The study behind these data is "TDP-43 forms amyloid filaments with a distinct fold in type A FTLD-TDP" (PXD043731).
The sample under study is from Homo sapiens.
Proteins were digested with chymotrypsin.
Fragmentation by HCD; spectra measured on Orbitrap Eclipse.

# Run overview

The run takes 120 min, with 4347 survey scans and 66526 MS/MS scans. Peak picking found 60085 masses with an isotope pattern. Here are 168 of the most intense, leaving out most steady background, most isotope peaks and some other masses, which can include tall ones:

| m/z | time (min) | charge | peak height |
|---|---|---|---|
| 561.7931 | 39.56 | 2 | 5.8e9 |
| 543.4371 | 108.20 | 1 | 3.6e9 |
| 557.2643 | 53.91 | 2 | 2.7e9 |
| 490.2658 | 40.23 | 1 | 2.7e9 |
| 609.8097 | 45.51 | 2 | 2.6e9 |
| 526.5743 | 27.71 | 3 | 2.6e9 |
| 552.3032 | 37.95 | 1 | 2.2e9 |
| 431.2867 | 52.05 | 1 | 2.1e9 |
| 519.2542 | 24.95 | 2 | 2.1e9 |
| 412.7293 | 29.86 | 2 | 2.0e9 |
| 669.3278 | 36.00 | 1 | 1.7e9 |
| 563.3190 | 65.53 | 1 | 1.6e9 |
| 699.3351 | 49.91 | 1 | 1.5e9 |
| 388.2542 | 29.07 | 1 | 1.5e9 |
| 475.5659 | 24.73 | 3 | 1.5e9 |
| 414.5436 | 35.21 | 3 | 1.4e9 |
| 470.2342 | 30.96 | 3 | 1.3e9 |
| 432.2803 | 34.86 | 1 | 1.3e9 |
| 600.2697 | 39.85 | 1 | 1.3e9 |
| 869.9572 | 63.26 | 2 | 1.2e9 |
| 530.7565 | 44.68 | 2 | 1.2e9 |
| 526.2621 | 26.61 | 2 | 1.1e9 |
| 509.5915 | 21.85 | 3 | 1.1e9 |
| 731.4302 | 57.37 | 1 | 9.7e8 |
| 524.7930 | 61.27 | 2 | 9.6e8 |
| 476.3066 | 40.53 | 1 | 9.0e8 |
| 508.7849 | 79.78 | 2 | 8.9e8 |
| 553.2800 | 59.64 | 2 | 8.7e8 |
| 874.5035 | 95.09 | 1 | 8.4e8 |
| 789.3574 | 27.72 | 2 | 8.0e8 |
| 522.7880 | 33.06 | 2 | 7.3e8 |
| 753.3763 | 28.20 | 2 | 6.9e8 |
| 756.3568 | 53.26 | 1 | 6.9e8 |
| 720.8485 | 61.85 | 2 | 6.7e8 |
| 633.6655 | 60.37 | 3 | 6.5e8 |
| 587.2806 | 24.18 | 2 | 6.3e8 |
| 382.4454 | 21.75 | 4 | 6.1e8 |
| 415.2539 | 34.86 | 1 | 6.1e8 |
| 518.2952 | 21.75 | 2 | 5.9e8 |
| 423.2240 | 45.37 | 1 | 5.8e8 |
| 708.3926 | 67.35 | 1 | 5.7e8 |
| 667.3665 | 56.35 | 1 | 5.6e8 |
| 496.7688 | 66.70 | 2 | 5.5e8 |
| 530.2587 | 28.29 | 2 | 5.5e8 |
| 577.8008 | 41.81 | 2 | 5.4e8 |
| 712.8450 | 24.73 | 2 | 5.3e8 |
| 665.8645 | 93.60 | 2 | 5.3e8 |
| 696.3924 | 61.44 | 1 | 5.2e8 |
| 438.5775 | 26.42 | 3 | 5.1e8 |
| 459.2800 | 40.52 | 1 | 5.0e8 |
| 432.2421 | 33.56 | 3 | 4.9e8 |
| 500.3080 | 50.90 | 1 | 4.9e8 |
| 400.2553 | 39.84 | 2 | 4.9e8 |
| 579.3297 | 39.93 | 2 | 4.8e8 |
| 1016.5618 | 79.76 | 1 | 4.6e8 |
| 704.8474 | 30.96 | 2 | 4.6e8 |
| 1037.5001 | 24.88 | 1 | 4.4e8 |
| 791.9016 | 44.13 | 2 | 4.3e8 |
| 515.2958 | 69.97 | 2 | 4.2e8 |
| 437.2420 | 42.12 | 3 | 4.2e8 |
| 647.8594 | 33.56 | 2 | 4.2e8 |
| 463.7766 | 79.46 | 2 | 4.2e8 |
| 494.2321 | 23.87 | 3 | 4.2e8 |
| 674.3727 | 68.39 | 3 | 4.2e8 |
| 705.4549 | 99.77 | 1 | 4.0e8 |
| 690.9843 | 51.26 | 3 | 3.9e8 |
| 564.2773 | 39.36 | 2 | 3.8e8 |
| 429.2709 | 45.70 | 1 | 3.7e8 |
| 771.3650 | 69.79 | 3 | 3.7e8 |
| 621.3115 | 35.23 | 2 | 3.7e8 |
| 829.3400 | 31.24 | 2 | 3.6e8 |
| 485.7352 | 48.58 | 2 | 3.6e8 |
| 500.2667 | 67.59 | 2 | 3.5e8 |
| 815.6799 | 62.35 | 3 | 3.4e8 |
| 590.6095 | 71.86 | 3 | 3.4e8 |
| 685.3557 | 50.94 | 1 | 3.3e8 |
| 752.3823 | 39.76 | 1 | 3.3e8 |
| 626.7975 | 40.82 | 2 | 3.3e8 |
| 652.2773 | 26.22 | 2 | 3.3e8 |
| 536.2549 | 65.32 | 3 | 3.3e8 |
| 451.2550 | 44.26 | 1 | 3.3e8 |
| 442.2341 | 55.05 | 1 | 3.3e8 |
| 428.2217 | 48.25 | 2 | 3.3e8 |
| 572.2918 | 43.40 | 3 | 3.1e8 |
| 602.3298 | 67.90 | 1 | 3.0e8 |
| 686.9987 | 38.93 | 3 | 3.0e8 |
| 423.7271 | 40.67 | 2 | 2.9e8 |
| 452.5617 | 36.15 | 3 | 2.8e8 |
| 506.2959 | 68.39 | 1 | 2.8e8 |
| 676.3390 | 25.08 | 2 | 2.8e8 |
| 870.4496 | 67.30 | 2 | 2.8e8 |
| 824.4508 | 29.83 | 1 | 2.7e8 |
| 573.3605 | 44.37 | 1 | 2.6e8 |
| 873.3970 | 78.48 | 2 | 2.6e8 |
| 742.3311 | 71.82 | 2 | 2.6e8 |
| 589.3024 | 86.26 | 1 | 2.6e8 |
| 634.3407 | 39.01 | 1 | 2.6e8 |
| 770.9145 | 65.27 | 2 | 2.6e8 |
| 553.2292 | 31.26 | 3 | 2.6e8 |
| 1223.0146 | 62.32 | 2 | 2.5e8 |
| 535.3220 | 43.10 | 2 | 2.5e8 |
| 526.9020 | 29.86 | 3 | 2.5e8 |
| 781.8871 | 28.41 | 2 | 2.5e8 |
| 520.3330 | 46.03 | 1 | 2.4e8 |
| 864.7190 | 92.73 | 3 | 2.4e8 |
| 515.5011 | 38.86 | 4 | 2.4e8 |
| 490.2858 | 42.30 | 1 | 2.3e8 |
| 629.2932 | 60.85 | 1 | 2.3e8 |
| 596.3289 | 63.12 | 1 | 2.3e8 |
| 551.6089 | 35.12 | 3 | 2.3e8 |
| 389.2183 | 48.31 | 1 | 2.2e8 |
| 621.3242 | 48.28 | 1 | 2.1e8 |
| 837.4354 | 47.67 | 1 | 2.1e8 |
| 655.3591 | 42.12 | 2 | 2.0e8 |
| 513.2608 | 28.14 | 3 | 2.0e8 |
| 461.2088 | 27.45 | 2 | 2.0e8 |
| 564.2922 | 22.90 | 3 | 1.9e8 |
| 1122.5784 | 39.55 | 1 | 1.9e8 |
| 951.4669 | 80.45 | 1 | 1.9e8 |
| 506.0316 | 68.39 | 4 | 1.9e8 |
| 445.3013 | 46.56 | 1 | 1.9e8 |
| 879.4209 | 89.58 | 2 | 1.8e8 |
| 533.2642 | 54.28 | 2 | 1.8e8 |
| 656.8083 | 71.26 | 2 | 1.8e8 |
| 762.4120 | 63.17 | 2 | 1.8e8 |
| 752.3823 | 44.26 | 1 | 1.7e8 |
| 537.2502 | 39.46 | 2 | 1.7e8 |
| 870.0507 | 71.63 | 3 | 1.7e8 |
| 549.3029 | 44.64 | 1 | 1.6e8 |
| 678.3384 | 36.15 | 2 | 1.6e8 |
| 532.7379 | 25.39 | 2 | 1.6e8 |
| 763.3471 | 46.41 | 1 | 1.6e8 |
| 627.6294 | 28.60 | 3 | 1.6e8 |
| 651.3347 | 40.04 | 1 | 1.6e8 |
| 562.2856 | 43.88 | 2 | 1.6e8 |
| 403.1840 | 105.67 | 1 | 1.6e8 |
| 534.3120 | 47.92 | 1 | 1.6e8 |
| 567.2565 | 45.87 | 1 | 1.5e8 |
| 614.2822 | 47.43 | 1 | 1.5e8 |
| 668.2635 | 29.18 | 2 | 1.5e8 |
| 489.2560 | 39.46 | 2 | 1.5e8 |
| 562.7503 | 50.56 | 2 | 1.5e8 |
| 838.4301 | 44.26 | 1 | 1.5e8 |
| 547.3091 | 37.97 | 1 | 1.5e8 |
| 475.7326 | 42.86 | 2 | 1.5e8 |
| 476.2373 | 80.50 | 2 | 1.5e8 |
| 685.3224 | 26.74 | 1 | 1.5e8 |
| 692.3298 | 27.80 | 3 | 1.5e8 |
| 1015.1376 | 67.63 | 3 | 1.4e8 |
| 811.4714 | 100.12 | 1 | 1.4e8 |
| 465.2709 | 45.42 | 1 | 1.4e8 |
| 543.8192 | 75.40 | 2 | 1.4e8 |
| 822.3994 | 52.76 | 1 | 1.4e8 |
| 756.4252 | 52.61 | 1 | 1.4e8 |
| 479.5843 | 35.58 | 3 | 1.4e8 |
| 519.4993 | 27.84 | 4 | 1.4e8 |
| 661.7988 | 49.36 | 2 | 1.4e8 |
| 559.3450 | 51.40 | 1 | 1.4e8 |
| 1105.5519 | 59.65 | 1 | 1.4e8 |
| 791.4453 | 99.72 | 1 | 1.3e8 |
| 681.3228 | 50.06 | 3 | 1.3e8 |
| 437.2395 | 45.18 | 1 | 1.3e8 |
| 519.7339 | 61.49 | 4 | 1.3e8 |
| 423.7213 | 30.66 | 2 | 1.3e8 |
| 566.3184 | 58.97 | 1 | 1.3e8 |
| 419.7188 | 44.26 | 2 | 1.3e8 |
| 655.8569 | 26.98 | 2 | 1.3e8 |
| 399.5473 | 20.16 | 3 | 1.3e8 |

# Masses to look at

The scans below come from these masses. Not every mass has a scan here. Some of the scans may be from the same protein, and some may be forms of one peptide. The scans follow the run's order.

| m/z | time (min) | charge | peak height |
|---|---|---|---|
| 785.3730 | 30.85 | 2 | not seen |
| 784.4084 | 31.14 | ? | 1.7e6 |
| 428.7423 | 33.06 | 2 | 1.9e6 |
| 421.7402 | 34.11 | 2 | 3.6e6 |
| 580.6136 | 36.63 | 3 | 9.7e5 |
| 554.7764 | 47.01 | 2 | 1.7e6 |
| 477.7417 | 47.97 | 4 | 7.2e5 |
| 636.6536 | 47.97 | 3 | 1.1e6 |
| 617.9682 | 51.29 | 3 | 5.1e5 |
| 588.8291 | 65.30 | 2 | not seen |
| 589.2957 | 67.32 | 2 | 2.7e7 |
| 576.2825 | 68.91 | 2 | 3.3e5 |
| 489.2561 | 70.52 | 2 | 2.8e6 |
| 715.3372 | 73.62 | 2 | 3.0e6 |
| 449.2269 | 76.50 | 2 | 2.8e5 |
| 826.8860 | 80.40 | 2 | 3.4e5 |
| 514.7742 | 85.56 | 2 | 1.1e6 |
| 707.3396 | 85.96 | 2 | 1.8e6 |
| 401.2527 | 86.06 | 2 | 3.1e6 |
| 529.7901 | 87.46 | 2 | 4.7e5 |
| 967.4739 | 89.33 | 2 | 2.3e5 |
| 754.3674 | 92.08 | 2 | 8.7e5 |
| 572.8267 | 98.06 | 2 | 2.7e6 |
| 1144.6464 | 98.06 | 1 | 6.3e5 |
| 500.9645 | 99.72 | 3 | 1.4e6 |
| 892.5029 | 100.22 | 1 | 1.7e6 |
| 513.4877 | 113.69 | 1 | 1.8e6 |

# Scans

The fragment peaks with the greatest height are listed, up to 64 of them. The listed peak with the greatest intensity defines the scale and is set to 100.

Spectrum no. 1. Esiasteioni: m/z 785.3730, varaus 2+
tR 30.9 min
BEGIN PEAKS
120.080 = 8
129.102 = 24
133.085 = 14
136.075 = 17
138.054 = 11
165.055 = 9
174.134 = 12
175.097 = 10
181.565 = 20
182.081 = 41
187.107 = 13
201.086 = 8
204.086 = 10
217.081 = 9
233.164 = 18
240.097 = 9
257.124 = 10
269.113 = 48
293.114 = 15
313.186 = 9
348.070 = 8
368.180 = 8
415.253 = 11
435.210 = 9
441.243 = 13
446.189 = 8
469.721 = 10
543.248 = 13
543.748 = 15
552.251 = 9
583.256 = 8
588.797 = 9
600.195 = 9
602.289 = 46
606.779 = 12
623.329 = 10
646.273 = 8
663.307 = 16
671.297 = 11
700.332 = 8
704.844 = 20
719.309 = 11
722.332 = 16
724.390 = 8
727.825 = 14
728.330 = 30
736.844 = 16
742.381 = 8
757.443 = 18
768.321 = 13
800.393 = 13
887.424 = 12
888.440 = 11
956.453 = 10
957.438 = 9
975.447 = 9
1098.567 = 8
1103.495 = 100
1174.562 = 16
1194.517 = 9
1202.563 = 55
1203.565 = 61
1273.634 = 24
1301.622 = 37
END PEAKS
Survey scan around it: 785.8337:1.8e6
Sequences that fit:
#1 RTSQEPTSSEVVSY: 99%
From: Glutathione synthetase (GSS, P48637)
Explained peaks:
136.075: imm Y
182.081: y1
187.107: internal VS
217.081: internal SE
269.113: y2
368.180: y3
435.210: b8-H2O^2
446.189: internal TSQE
543.248: b10-H2O^2
543.748: b10-H2O^2 M+1
552.251: b10^2
602.289: b5
800.393: b7
887.424: b8
1103.495: b10
1174.562: a11
1202.563: b11
1203.565: b11 M+1
1273.634: a12
1301.622: b12

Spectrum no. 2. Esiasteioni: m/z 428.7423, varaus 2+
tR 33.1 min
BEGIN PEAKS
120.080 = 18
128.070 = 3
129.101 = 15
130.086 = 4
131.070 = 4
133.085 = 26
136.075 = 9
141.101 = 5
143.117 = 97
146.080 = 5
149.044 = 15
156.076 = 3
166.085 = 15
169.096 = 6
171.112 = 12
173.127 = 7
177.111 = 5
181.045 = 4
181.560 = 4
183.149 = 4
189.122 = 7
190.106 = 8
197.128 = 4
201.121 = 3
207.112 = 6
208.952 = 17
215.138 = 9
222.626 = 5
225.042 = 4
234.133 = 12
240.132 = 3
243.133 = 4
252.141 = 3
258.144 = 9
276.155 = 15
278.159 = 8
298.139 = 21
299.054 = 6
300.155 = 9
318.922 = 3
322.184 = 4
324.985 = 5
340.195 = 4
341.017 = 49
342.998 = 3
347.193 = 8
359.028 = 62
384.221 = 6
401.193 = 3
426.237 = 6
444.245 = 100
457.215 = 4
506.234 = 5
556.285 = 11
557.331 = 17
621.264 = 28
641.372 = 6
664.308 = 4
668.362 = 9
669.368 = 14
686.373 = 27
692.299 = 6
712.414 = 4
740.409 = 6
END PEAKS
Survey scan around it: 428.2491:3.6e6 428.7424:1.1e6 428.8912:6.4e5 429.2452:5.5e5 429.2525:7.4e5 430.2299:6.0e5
Sequences that fit:
#1 GIEIPAEK: 99%
From: Pyruvate kinase PKM (PKM, P14618) (or a close relative)
Explained peaks:
129.101: y1-H2O
130.086: y1-NH3
143.117: a2
171.112: b2
222.626: y4^2
258.144: y2-H2O
276.155: y2
298.139: internal PAE
300.155: b3
347.193: y3
426.237: y4-H2O
444.245: y4
557.331: y5
668.362: y6-H2O
686.373: y6

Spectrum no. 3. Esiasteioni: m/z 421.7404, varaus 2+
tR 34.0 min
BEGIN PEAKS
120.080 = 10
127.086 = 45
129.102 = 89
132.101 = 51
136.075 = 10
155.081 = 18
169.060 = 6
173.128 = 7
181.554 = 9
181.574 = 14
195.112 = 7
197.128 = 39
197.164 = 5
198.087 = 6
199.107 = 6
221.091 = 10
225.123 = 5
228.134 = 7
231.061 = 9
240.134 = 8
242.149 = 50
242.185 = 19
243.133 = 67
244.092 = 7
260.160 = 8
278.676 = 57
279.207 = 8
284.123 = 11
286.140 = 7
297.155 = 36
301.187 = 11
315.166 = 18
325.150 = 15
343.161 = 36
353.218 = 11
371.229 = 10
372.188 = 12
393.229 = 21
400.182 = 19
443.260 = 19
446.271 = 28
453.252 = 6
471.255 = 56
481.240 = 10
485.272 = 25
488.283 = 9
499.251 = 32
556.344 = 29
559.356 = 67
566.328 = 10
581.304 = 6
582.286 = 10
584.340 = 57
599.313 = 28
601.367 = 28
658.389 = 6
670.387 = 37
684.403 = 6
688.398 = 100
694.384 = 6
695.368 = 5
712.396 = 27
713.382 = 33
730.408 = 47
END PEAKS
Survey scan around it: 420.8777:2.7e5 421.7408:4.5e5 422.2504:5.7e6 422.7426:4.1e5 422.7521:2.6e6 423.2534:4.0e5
Sequences that fit:
#1 GPEIRTGL: 85%
#2 GPETLGRI: 10%
From: Pyruvate kinase PKM (PKM, P14618) (or a close relative)
Explained peaks, assuming the first:
127.086: a2
132.101: y1
155.081: b2
284.123: b3
393.229: y7^2
446.271: y4
559.356: y5
670.387: y6-H2O
688.398: y6

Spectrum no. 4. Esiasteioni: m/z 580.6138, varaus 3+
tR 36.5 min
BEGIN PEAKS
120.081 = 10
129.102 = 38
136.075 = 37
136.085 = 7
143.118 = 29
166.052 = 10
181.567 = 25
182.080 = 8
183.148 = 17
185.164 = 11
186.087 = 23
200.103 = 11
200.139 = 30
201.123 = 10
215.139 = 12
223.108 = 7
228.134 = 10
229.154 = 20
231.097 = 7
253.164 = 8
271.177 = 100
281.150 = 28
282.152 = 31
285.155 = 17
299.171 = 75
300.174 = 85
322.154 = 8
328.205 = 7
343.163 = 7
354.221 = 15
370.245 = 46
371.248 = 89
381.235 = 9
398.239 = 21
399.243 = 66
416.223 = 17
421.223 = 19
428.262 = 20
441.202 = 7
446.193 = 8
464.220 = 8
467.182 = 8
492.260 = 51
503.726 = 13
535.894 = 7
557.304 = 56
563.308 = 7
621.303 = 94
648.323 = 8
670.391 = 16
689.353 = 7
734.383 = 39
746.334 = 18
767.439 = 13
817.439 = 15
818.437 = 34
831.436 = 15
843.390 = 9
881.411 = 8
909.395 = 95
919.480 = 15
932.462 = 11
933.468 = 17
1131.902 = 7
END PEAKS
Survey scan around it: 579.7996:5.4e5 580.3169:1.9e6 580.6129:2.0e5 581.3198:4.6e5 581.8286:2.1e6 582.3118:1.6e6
Sequences that fit:
#1 SGETAKGDYPLEAVRM[Oxidation]: 99%
From: Pyruvate kinase PKM (PKM, P14618)
Explained peaks:
136.075: imm Y
166.052: y1
322.154: y2
416.223: y7^2
421.223: y3
428.262: y4-CH4SO
446.193: b5
492.260: y4
503.726: b10^2
557.304: y5-CH4SO
621.303: y5
670.391: y6-CH4SO
734.383: y6
746.334: b8
767.439: y7-CH4SO
831.436: y7
909.395: b9

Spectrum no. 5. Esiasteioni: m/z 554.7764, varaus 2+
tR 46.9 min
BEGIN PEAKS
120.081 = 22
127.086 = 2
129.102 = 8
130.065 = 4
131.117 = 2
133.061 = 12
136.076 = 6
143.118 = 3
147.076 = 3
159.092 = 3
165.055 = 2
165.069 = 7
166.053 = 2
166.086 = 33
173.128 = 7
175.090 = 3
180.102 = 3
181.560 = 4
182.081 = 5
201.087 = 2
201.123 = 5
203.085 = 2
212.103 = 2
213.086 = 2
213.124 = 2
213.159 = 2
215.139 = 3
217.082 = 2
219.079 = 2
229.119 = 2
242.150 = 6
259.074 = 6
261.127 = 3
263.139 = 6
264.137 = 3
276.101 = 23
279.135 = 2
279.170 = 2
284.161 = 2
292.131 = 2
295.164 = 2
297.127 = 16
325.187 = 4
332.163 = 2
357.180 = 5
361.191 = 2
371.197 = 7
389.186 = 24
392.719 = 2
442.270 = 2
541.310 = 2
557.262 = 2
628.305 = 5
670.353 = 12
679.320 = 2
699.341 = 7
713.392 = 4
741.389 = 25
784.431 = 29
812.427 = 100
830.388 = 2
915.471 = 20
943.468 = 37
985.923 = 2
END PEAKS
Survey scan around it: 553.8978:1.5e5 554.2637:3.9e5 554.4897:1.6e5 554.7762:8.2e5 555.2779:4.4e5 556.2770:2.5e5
Sequences that fit:
#1 IAREAEAAMF: 99%
From: a variant or close relative of Pyruvate kinase PKM (PKM, P14618)
Explained peaks:
120.081: imm F
166.086: y1
175.090: internal AM-CO
201.087: internal EA
203.085: internal AM
297.127: y2
371.197: b7^2
541.310: b5
670.353: b6
713.392: a7
741.389: b7
784.431: a8
812.427: b8
915.471: a9
943.468: b9

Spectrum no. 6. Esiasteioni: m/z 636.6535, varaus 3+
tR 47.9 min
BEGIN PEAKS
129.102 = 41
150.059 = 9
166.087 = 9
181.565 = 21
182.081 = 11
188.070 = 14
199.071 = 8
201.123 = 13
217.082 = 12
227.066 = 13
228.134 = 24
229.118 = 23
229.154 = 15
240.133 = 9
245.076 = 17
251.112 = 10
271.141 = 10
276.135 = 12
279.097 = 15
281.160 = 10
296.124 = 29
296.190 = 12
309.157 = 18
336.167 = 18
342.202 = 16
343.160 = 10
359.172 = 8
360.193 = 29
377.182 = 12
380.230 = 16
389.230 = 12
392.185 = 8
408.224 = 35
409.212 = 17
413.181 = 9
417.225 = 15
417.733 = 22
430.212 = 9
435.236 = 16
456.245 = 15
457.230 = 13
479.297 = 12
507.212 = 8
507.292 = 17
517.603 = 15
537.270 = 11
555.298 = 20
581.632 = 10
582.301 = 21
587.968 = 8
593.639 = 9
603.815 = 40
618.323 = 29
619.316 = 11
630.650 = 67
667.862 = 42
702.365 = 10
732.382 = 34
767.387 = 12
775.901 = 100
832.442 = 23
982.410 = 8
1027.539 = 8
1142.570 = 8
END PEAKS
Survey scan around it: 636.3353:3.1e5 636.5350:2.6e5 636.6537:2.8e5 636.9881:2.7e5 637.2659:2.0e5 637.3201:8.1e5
Sequences that fit:
#1 EDISEKGSLDQDRRLF: 99%
From: Glutathione synthetase (GSS, P48637)
Explained peaks:
166.087: y1
217.082: a2
227.066: b2-H2O
245.076: b2
296.190: y4^2
417.733: y6^2
517.603: y13^3
555.298: y14^3
593.639: y15^3
603.815: y10^2
630.650: p-H2O^3
667.862: y11^2
732.382: y12^2
767.387: y13-NH3^2
775.901: y13^2
832.442: y14^2

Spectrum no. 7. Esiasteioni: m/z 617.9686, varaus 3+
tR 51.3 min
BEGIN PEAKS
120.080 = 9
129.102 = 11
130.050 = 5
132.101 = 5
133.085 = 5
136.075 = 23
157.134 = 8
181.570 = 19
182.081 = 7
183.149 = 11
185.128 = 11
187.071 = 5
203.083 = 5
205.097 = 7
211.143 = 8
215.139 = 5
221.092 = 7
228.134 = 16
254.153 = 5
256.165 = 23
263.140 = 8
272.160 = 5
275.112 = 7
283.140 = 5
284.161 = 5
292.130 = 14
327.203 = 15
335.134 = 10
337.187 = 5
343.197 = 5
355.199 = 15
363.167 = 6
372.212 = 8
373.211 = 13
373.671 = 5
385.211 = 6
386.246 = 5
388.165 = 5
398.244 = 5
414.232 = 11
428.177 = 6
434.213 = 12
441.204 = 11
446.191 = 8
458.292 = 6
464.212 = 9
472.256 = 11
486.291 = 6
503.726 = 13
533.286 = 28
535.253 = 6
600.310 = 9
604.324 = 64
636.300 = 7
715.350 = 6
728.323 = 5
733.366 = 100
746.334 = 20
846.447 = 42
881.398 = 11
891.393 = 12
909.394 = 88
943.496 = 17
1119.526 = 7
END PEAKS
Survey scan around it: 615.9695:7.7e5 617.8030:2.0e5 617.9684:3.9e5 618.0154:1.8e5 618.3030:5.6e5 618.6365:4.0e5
Compared with scan 4, the neutral mass is about 112.06 Da heavier. Shared peaks include that scan's b5, b8, b9 and b10^2. Moved by the same mass: that scan's y2 to 434.213 (y3 here), y3 to 533.286 (y4 here), y4 to 604.324 (y5 here), y5 to 733.366 (y6 here), y6 to 846.447 (y7 here).
Sequences that fit:
#1 SGETAKGDYPLEAVRMQ: 99%
From: Pyruvate kinase PKM (PKM, P14618)
Explained peaks:
130.050: y1-NH3
136.075: imm Y
183.149: internal PL-CO
187.071: internal GE
211.143: internal PL
373.671: b8^2
428.177: b5-H2O
434.213: y3
446.191: b5
464.212: internal KGDY
472.256: y8^2
503.726: b10^2
533.286: y4
604.324: y5
715.350: y6-H2O
728.323: b8-H2O
733.366: y6
746.334: b8
846.447: y7
881.398: a9
891.393: b9-H2O
909.394: b9
943.496: y8
1119.526: b11

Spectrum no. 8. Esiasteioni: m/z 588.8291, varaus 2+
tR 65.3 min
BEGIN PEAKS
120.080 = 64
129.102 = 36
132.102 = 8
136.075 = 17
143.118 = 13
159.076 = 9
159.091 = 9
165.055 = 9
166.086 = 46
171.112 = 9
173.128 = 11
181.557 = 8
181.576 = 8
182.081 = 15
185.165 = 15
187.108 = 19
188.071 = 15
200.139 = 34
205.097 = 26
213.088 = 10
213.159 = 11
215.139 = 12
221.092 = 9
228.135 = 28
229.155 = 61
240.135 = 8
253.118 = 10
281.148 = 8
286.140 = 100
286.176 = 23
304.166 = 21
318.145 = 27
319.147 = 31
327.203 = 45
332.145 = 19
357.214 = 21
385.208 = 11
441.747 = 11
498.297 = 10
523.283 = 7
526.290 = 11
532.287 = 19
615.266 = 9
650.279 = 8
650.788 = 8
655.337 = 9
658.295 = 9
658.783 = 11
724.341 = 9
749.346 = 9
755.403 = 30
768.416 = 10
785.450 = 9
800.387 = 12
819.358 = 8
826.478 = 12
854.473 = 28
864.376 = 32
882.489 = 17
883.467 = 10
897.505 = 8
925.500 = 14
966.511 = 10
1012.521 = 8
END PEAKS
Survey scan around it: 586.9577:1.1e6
Sequences that fit:
#1 IPDTVLEKVY: 85%
#2 another sequence or form: 15%
From: DNA-dependent protein kinase catalytic subunit (PRKDC, P78527)
Explained peaks:
136.075: imm Y
182.081: y1
281.148: y2
498.297: b9^2
523.283: y9-H2O^2
526.290: b5
532.287: y9^2
768.416: b7
966.511: y8

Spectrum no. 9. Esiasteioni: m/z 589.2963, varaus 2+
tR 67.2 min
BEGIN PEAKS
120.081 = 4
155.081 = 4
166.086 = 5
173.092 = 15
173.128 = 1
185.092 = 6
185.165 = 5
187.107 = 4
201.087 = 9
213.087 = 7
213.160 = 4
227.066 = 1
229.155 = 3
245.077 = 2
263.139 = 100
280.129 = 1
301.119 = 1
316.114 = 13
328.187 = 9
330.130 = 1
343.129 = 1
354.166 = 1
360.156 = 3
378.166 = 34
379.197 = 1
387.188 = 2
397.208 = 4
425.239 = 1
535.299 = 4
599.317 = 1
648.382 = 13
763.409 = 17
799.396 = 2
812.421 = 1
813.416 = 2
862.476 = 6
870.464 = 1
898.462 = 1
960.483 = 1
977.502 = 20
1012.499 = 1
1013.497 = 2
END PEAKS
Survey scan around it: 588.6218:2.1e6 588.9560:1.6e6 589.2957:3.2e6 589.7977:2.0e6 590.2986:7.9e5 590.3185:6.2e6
Sequences that fit:
#1 AEDVDLRVNF: 99%
From: Pyruvate kinase PKM (PKM, P14618)
Explained peaks:
120.081: imm F
166.086: y1
173.092: a2
201.087: b2
280.129: y2
316.114: b3
328.187: internal VDL
330.130: internal DVD
379.197: y3
535.299: y4
648.382: y5
763.409: y6
799.396: b7
862.476: y7
870.464: a8
898.462: b8
960.483: y8-NH3
977.502: y8
1012.499: b9

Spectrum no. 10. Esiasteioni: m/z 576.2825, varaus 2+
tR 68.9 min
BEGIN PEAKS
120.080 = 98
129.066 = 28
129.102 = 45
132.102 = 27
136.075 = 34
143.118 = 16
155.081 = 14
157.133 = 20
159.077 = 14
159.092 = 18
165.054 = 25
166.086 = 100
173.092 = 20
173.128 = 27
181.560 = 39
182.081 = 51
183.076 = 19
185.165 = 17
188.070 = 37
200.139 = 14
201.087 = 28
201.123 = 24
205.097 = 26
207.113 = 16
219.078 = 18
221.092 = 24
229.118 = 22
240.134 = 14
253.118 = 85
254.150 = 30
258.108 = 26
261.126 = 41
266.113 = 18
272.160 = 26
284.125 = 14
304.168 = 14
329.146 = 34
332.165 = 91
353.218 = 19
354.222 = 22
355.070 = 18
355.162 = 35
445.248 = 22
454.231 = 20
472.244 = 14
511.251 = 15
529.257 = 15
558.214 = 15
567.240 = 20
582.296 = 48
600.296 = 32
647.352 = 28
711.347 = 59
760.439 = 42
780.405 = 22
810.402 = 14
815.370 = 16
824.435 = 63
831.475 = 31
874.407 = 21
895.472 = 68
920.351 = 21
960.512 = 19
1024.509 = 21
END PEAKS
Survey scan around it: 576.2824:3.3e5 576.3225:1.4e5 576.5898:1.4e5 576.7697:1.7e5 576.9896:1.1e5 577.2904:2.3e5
Sequences that fit:
#1 EATAVGAVEASF: 99%
From: Pyruvate kinase PKM (PKM, P14618)
Explained peaks:
120.080: imm F
166.086: y1
173.092: a2
183.076: b2-H2O
201.087: b2
253.118: y2
254.150: internal TAV-H2O
272.160: internal TAV
284.125: b3-H2O
355.162: b4-H2O
454.231: b5-H2O
472.244: b5
511.251: b6-H2O
529.257: b6
600.296: b7
810.402: b9-H2O

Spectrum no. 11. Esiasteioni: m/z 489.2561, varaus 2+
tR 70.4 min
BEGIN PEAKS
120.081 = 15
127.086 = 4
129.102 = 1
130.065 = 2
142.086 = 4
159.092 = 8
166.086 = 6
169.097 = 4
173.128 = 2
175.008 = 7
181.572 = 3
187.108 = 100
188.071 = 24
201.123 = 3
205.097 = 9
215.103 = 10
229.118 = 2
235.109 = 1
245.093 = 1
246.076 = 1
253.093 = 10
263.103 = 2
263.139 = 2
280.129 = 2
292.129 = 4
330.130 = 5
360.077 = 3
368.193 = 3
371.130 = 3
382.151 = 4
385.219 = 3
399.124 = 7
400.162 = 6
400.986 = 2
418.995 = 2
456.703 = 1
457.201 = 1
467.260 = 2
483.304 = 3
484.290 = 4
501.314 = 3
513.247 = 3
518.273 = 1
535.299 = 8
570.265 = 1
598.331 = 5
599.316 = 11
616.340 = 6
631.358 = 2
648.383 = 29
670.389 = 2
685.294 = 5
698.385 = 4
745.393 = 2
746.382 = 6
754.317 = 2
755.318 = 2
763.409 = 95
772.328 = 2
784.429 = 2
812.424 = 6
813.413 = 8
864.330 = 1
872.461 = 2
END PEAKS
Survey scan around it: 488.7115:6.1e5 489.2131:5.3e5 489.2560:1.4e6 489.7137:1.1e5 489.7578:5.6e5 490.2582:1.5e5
Against scan 9, this peptide measures about 200.08 Da lighter. Recurring here: that scan's y1, y2, y4, y5 and y6. Moved by the same mass: scan 9's b7 to 599.316 (b5 here), b8 to 698.385 (b6 here), b9 to 812.424 (b7 here).
Sequences that fit:
#1 DVDLRVNF: 99%
From: Pyruvate kinase PKM (PKM, P14618)
Explained peaks:
120.081: imm F
166.086: y1
187.108: a2
201.123: internal DL-CO
215.103: b2
229.118: internal DL
263.103: y2-NH3
280.129: y2
330.130: b3
385.219: internal DLR
483.304: internal LRVN
484.290: internal VDLR
518.273: y4-NH3
535.299: y4
599.316: b5
631.358: y5-NH3
648.383: y5
670.389: a6
698.385: b6
745.393: y6-H2O
746.382: y6-NH3
763.409: y6
784.429: a7
812.424: b7

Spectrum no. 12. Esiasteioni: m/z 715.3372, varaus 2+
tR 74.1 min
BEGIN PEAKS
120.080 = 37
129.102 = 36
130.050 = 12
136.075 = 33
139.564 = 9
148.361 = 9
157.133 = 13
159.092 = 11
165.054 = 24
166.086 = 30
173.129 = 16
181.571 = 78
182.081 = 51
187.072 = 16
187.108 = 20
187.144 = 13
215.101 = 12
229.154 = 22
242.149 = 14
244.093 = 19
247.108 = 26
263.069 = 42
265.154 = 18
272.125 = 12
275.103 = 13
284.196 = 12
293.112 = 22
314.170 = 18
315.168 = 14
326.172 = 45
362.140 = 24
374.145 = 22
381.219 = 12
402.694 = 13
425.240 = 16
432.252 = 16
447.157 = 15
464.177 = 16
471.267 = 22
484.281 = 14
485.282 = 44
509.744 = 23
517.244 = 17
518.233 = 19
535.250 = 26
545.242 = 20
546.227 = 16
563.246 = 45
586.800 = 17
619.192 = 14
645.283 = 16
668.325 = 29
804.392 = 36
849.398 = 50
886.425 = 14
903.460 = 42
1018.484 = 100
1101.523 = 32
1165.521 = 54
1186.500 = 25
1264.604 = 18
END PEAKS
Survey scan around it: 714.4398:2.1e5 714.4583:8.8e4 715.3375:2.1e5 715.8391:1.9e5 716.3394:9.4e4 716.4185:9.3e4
Sequences that fit:
#1 KFGVEQDVDM[Oxidation]VF: 99%
From: Pyruvate kinase PKM (PKM, P14618)
Explained peaks:
120.080: imm F
166.086: y1
265.154: y2
362.140: internal VDM[Oxidation]
402.694: b7^2
432.252: b4
509.744: b9^2
804.392: b7
886.425: b8-NH3
903.460: b8
1018.484: b9
1101.523: b10-CH4SO
1165.521: b10
1264.604: b11

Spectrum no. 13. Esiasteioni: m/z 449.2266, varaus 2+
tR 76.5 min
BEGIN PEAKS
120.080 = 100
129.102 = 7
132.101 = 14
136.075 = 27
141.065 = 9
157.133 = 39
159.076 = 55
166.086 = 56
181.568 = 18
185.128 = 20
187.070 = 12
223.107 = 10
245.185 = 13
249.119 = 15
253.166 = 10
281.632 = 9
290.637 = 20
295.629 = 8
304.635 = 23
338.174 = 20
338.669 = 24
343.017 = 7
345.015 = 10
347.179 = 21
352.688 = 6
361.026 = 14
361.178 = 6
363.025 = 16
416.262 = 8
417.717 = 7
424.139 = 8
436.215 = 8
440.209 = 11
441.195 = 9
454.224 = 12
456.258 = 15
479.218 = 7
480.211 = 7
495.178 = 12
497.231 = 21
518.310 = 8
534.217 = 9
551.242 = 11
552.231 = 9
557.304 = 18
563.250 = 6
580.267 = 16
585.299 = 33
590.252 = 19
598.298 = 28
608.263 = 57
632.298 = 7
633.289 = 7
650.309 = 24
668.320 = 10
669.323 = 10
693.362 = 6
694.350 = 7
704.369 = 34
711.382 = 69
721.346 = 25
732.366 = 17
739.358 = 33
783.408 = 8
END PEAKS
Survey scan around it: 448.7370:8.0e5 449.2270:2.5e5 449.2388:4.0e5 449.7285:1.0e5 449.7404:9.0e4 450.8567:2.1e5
Sequences that fit:
#1 DALREFF: 99%
From: DNA-dependent protein kinase catalytic subunit (PRKDC, P78527)
Explained peaks:
120.080: imm F
159.076: a2
166.086: y1
187.070: b2
456.258: b4
557.304: a5
585.299: b5
598.298: y4
693.362: y5-H2O
694.350: y5-NH3
704.369: a6
711.382: y5
732.366: b6

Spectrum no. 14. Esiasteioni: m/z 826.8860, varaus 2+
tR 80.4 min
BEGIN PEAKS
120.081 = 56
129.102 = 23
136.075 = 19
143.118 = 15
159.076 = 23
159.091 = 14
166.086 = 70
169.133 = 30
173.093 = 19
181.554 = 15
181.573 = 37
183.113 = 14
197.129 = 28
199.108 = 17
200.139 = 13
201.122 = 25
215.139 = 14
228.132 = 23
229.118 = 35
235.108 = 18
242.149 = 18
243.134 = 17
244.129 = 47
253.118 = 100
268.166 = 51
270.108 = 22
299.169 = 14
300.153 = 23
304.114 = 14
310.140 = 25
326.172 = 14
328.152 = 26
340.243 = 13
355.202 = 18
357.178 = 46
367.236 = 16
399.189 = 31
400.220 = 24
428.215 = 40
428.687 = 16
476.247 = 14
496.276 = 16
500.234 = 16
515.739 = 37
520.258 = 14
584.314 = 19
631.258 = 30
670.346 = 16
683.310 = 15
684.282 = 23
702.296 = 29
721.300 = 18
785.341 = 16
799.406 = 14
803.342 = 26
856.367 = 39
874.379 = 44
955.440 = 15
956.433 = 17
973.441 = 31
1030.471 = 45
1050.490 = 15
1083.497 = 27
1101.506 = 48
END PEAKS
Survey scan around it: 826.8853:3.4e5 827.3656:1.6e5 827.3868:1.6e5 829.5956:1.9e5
Relative to scan 10, the neutral mass is about 501.21 Da heavier. Shared peaks include scan 10's y1 and y2. Shifted by that mass: scan 10's b2 to 702.296 (b7 here), b5 to 973.441 (b10 here), b6 to 1030.471 (b11 here), b7 to 1101.506 (b12 here).
Sequences that fit:
#1 TSDPTEATAVGAVEASF: 99%
From: Pyruvate kinase PKM (PKM, P14618)
Explained peaks:
120.081: imm F
166.086: y1
228.132: internal AVG
235.108: y2-H2O
244.129: internal ATA
253.118: y2
300.153: internal AVE
304.114: b3
310.140: internal PTE-H2O
328.152: internal PTE
357.178: internal GAVE
399.189: internal PTEA
500.234: internal PTEAT
631.258: b6
684.282: b7-H2O
702.296: b7
803.342: b8
856.367: b9-H2O
874.379: b9
955.440: b10-H2O
973.441: b10
1030.471: b11
1083.497: b12-H2O
1101.506: b12

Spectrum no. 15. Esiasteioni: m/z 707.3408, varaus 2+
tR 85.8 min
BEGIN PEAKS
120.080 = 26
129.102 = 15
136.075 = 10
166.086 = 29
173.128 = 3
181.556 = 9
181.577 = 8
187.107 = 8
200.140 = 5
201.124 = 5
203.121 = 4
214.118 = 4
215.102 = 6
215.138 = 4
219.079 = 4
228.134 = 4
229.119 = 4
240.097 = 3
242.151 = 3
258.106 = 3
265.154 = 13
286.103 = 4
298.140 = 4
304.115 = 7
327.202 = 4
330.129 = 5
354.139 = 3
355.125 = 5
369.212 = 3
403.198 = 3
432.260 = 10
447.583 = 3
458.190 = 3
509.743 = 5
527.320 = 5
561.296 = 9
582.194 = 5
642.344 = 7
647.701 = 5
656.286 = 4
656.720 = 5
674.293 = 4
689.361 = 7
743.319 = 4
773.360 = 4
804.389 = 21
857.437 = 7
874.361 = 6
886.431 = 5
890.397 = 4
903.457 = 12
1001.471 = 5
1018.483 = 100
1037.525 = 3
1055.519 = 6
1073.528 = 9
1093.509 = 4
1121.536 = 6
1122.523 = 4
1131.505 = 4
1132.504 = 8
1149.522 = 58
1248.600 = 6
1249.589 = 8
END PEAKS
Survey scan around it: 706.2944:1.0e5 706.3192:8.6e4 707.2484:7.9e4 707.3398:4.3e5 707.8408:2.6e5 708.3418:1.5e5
Against scan 12, this peptide measures about 15.99 Da lighter. Recurring here: that scan's b4, b7, b8, b9, b9^2, y1 and y2. Shifted by that mass: that scan's b10 to 1149.522, b11 to 1248.600.
Sequences that fit:
#1 KFGVEQDVDMVF: 99%
From: Pyruvate kinase PKM (PKM, P14618)
Explained peaks:
120.080: imm F
166.086: y1
187.107: internal DV-CO
201.124: internal VE-CO
215.102: internal DV
229.119: internal VE
240.097: internal EQ-H2O
258.106: internal EQ
265.154: y2
330.129: internal DVD
432.260: b4
458.190: internal QDVD
509.743: b9^2
561.296: b5
689.361: b6
804.389: b7
886.431: b8-NH3
903.457: b8
1018.483: b9
1131.505: b10-H2O
1132.504: b10-NH3
1149.522: b10
1248.600: b11

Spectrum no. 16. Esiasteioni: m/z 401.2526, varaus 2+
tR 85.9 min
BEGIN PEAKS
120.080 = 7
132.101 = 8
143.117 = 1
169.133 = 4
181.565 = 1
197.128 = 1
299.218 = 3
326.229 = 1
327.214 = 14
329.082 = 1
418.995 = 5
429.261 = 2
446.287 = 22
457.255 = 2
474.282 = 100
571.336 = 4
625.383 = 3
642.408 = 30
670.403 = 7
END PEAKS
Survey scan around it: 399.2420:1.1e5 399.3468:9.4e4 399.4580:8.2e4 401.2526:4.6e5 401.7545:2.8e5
Sequences that fit:
#1 RGIFPVL: 98%
From: Pyruvate kinase PKM (PKM, P14618)
Explained peaks:
120.080: imm F
132.101: y1
169.133: internal PV-CO
197.128: internal PV
299.218: a3
327.214: b3
446.287: a4
457.255: b4-NH3
474.282: b4
571.336: b5
642.408: a6
670.403: b6

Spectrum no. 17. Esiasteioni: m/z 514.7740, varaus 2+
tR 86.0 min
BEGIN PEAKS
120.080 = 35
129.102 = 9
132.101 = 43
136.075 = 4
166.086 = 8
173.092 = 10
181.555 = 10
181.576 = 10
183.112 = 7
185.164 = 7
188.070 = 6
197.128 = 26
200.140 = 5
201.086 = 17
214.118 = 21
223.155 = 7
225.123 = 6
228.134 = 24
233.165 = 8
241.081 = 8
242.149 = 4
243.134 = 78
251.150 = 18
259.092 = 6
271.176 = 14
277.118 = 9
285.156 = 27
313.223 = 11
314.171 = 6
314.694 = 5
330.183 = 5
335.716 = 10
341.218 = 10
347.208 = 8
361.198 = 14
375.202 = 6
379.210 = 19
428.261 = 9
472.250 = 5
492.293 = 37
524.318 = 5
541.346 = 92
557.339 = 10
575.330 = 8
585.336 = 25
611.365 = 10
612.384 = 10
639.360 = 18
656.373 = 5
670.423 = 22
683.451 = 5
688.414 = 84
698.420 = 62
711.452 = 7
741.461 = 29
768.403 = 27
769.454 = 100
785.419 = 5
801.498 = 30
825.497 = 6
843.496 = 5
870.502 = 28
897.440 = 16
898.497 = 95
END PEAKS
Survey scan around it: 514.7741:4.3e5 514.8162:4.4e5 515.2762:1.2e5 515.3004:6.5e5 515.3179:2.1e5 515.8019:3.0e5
Sequences that fit:
#1 HLQLFEEL: 90%
From: Pyruvate kinase PKM (PKM, P14618)
Explained peaks:
120.080: imm F
132.101: y1
223.155: a2
243.134: y2-H2O
251.150: b2
361.198: b3-H2O
379.210: b3
492.293: b4
611.365: a5
639.360: b5
768.403: b6
897.440: b7

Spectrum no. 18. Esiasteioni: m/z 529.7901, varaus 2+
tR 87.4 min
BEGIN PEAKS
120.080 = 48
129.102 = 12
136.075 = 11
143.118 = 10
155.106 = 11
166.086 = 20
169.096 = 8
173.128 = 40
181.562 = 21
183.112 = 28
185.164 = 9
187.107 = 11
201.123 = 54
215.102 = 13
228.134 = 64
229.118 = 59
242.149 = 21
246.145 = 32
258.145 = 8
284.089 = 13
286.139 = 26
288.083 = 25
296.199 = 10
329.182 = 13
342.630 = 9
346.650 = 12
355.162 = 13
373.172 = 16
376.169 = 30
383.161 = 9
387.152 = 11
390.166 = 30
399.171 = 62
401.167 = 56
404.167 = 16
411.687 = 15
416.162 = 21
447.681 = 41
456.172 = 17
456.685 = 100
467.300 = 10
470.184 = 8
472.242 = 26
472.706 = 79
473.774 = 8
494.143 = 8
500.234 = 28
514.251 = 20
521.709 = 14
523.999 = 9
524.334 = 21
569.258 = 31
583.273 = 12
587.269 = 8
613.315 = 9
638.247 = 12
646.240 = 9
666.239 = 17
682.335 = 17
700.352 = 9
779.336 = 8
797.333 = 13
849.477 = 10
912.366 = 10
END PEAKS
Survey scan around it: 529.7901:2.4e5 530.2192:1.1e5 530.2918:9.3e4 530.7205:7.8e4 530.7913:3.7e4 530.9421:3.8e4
Sequences that fit:
#1 VDDGLISLQV: 90%
From: Pyruvate kinase PKM (PKM, P14618)
Explained peaks:
187.107: a2
215.102: b2
228.134: y2-H2O
229.118: y2-NH3
246.145: y2
387.152: b4
472.242: a5
500.234: b5
613.315: b6
682.335: b7-H2O
700.352: b7

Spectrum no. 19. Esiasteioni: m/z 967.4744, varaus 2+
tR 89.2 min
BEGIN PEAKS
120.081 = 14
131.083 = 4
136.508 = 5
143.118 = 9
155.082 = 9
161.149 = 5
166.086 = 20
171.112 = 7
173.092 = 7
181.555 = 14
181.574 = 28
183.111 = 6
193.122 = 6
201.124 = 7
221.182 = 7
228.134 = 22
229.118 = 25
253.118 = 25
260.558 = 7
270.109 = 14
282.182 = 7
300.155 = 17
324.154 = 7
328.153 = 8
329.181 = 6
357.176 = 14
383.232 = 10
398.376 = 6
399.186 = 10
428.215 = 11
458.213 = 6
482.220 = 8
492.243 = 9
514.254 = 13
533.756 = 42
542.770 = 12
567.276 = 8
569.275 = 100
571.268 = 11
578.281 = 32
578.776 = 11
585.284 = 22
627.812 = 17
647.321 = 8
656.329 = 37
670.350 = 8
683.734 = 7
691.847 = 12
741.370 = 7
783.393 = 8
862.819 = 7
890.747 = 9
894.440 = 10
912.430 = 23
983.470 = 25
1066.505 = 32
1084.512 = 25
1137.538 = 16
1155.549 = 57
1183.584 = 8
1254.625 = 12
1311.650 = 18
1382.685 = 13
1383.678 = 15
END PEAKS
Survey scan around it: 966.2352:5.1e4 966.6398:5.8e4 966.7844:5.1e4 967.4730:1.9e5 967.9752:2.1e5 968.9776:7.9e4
Relative to scan 14, the neutral mass is about 281.18 Da heavier. Shared peaks include scan 14's y1 and y2. Moved by the same mass: that scan's b3 to 585.284 (b6 here), b6 to 912.430 (b9 here), b7 to 983.470 (b10 here), b8 to 1084.512 (b11 here), b9 to 1155.549 (b12 here).
Sequences that fit:
#1 APITSDPTEATAVGAVEASF: 98%
From: Pyruvate kinase PKM (PKM, P14618)
Explained peaks:
120.081: imm F
166.086: y1
228.134: internal AVG
253.118: y2
282.182: b3
300.155: internal AVE
324.154: y3
328.153: internal PTE
329.181: internal TAVG
357.176: internal GAVE
383.232: b4
399.186: internal PTEA
514.254: internal PITSD
567.276: b6-H2O
585.284: b6
783.393: b8
912.430: b9
983.470: b10
1066.505: b11-H2O
1084.512: b11
1137.538: b12-H2O
1155.549: b12
1254.625: b13
1311.650: b14
1382.685: b15
1383.678: b15 M+1

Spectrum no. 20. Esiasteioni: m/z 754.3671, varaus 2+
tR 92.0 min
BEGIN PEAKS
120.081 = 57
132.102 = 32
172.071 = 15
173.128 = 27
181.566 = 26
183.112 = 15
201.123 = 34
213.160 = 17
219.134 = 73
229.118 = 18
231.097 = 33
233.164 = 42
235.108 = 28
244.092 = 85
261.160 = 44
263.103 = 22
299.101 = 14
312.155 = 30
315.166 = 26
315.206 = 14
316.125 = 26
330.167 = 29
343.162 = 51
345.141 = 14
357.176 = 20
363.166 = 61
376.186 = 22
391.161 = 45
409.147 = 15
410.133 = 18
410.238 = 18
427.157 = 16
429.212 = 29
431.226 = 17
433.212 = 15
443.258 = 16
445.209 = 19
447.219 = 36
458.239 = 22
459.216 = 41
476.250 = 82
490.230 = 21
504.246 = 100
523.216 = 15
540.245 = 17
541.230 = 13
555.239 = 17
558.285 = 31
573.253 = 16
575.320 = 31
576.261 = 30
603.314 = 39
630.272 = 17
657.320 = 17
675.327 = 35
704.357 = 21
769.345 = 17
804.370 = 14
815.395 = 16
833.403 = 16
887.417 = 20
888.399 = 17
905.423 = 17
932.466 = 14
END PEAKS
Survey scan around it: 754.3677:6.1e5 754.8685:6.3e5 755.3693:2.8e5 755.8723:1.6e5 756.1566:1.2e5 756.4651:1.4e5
Sequences that fit:
#1 GADFLVTEVENGGSL: 99%
From: Pyruvate kinase PKM (PKM, P14618)
Explained peaks:
120.081: imm F
132.102: y1
172.071: internal NG
201.123: y2-H2O
213.160: internal LV
219.134: y2
229.118: internal EV
231.097: internal TE
233.164: internal FL-CO
235.108: internal DF-CO
244.092: b3
261.160: internal FL
263.103: internal DF
312.155: internal VTE-H2O
315.166: y4-H2O
316.125: internal NGGS
330.167: internal VTE
343.162: internal VEN
363.166: a4
376.186: internal DFL
391.161: b4
429.212: y5-H2O
447.219: y5
476.250: a5
504.246: b5
575.320: a6
576.261: y6
603.314: b6
657.320: y7-H2O
675.327: y7
704.357: b7
804.370: y8
815.395: b8-H2O
833.403: b8
887.417: y9-H2O
888.399: y9-NH3
905.423: y9
932.466: b9

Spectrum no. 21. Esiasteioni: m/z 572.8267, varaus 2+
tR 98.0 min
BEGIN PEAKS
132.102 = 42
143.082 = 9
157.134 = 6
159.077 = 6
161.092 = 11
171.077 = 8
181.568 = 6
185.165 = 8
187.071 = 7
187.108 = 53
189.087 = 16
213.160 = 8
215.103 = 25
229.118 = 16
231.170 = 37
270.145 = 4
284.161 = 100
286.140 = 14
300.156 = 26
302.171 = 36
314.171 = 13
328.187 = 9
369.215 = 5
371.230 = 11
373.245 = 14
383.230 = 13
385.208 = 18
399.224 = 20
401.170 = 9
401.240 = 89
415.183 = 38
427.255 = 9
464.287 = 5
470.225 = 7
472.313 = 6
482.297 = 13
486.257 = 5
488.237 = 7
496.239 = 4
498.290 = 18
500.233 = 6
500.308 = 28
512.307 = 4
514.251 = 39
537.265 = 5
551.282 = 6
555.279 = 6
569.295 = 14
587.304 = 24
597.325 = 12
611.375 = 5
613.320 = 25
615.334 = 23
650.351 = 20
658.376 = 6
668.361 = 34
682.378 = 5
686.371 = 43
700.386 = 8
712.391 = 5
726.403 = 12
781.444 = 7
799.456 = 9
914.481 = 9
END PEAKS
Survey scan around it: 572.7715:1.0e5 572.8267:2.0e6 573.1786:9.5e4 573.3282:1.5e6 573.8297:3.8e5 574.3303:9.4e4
Sequences that fit:
#1 STIVVDAIDVL: 99%
From: DNA-dependent protein kinase catalytic subunit (PRKDC, P78527)
Explained peaks:
132.102: y1
159.077: internal DA-CO
161.092: a2
171.077: b2-H2O
187.071: internal DA
187.108: internal VD-CO
189.087: b2
213.160: y2-H2O
215.103: internal VD
229.118: internal ID
231.170: y2
284.161: b3-H2O
286.140: internal VDA
300.156: internal DAI
302.171: b3
314.171: internal VVD
328.187: y3-H2O
373.245: a4
383.230: b4-H2O
385.208: internal VVDA
399.224: internal VDAI
401.240: b4
415.183: internal DAID
427.255: internal IVVD
472.313: a5
482.297: b5-H2O
500.308: b5
512.307: y5-H2O
597.325: b6-H2O
615.334: b6
658.376: a7
668.361: b7-H2O
686.371: b7
726.403: y7-H2O
781.444: b8-H2O
799.456: b8
914.481: b9

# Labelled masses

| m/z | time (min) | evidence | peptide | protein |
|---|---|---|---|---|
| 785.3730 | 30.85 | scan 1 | RTSQEPTSSEVVSY | GSS |
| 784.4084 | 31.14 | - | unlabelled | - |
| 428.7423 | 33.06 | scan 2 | GIEIPAEK | PKM (or a close relative) |
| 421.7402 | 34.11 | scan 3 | GPEIRTGL | PKM (or a close relative) |
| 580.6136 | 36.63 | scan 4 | SGETAKGDYPLEAVRM[Oxidation] | PKM |
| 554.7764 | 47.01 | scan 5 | IAREAEAAMF | a variant or close relative of PKM |
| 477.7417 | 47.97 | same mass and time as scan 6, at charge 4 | EDISEKGSLDQDRRLF | GSS |
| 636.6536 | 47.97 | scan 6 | EDISEKGSLDQDRRLF | GSS |
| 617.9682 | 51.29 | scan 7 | SGETAKGDYPLEAVRMQ | PKM |
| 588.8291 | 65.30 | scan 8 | IPDTVLEKVY | PRKDC |
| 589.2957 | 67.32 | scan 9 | AEDVDLRVNF | PKM |
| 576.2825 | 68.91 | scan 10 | EATAVGAVEASF | PKM |
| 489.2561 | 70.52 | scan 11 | DVDLRVNF | PKM |
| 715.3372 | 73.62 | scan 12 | KFGVEQDVDM[Oxidation]VF | PKM |
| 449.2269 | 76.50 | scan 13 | DALREFF | PRKDC |
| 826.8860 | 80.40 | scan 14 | TSDPTEATAVGAVEASF | PKM |
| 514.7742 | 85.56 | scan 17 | HLQLFEEL | PKM |
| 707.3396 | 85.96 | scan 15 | KFGVEQDVDMVF | PKM |
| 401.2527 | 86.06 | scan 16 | RGIFPVL | PKM |
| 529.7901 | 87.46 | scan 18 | VDDGLISLQV | PKM |
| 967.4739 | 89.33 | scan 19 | APITSDPTEATAVGAVEASF | PKM |
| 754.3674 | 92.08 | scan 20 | GADFLVTEVENGGSL | PKM |
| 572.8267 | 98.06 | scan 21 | STIVVDAIDVL | PRKDC |
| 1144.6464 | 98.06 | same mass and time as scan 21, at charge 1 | STIVVDAIDVL | PRKDC |
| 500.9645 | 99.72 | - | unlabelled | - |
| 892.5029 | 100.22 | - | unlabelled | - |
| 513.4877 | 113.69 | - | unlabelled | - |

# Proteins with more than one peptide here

- Scans 1 and 6: 2 peptides of Glutathione synthetase (GSS, P48637). These scans cover residues 34-47 and 240-255 of its 474 residues.
- Scans 2, 3, 4, 5, 7, 9, 10, 11, 12, 14, 15, 16, 17, 18, 19 and 20: 15 peptides of Pyruvate kinase PKM (PKM, P14618) or of its close relatives.
- Scans 8, 13 and 21: 3 peptides of DNA-dependent protein kinase catalytic subunit (PRKDC, P78527). These scans cover residues 166-175 and 1834-1851 of its 4128 residues.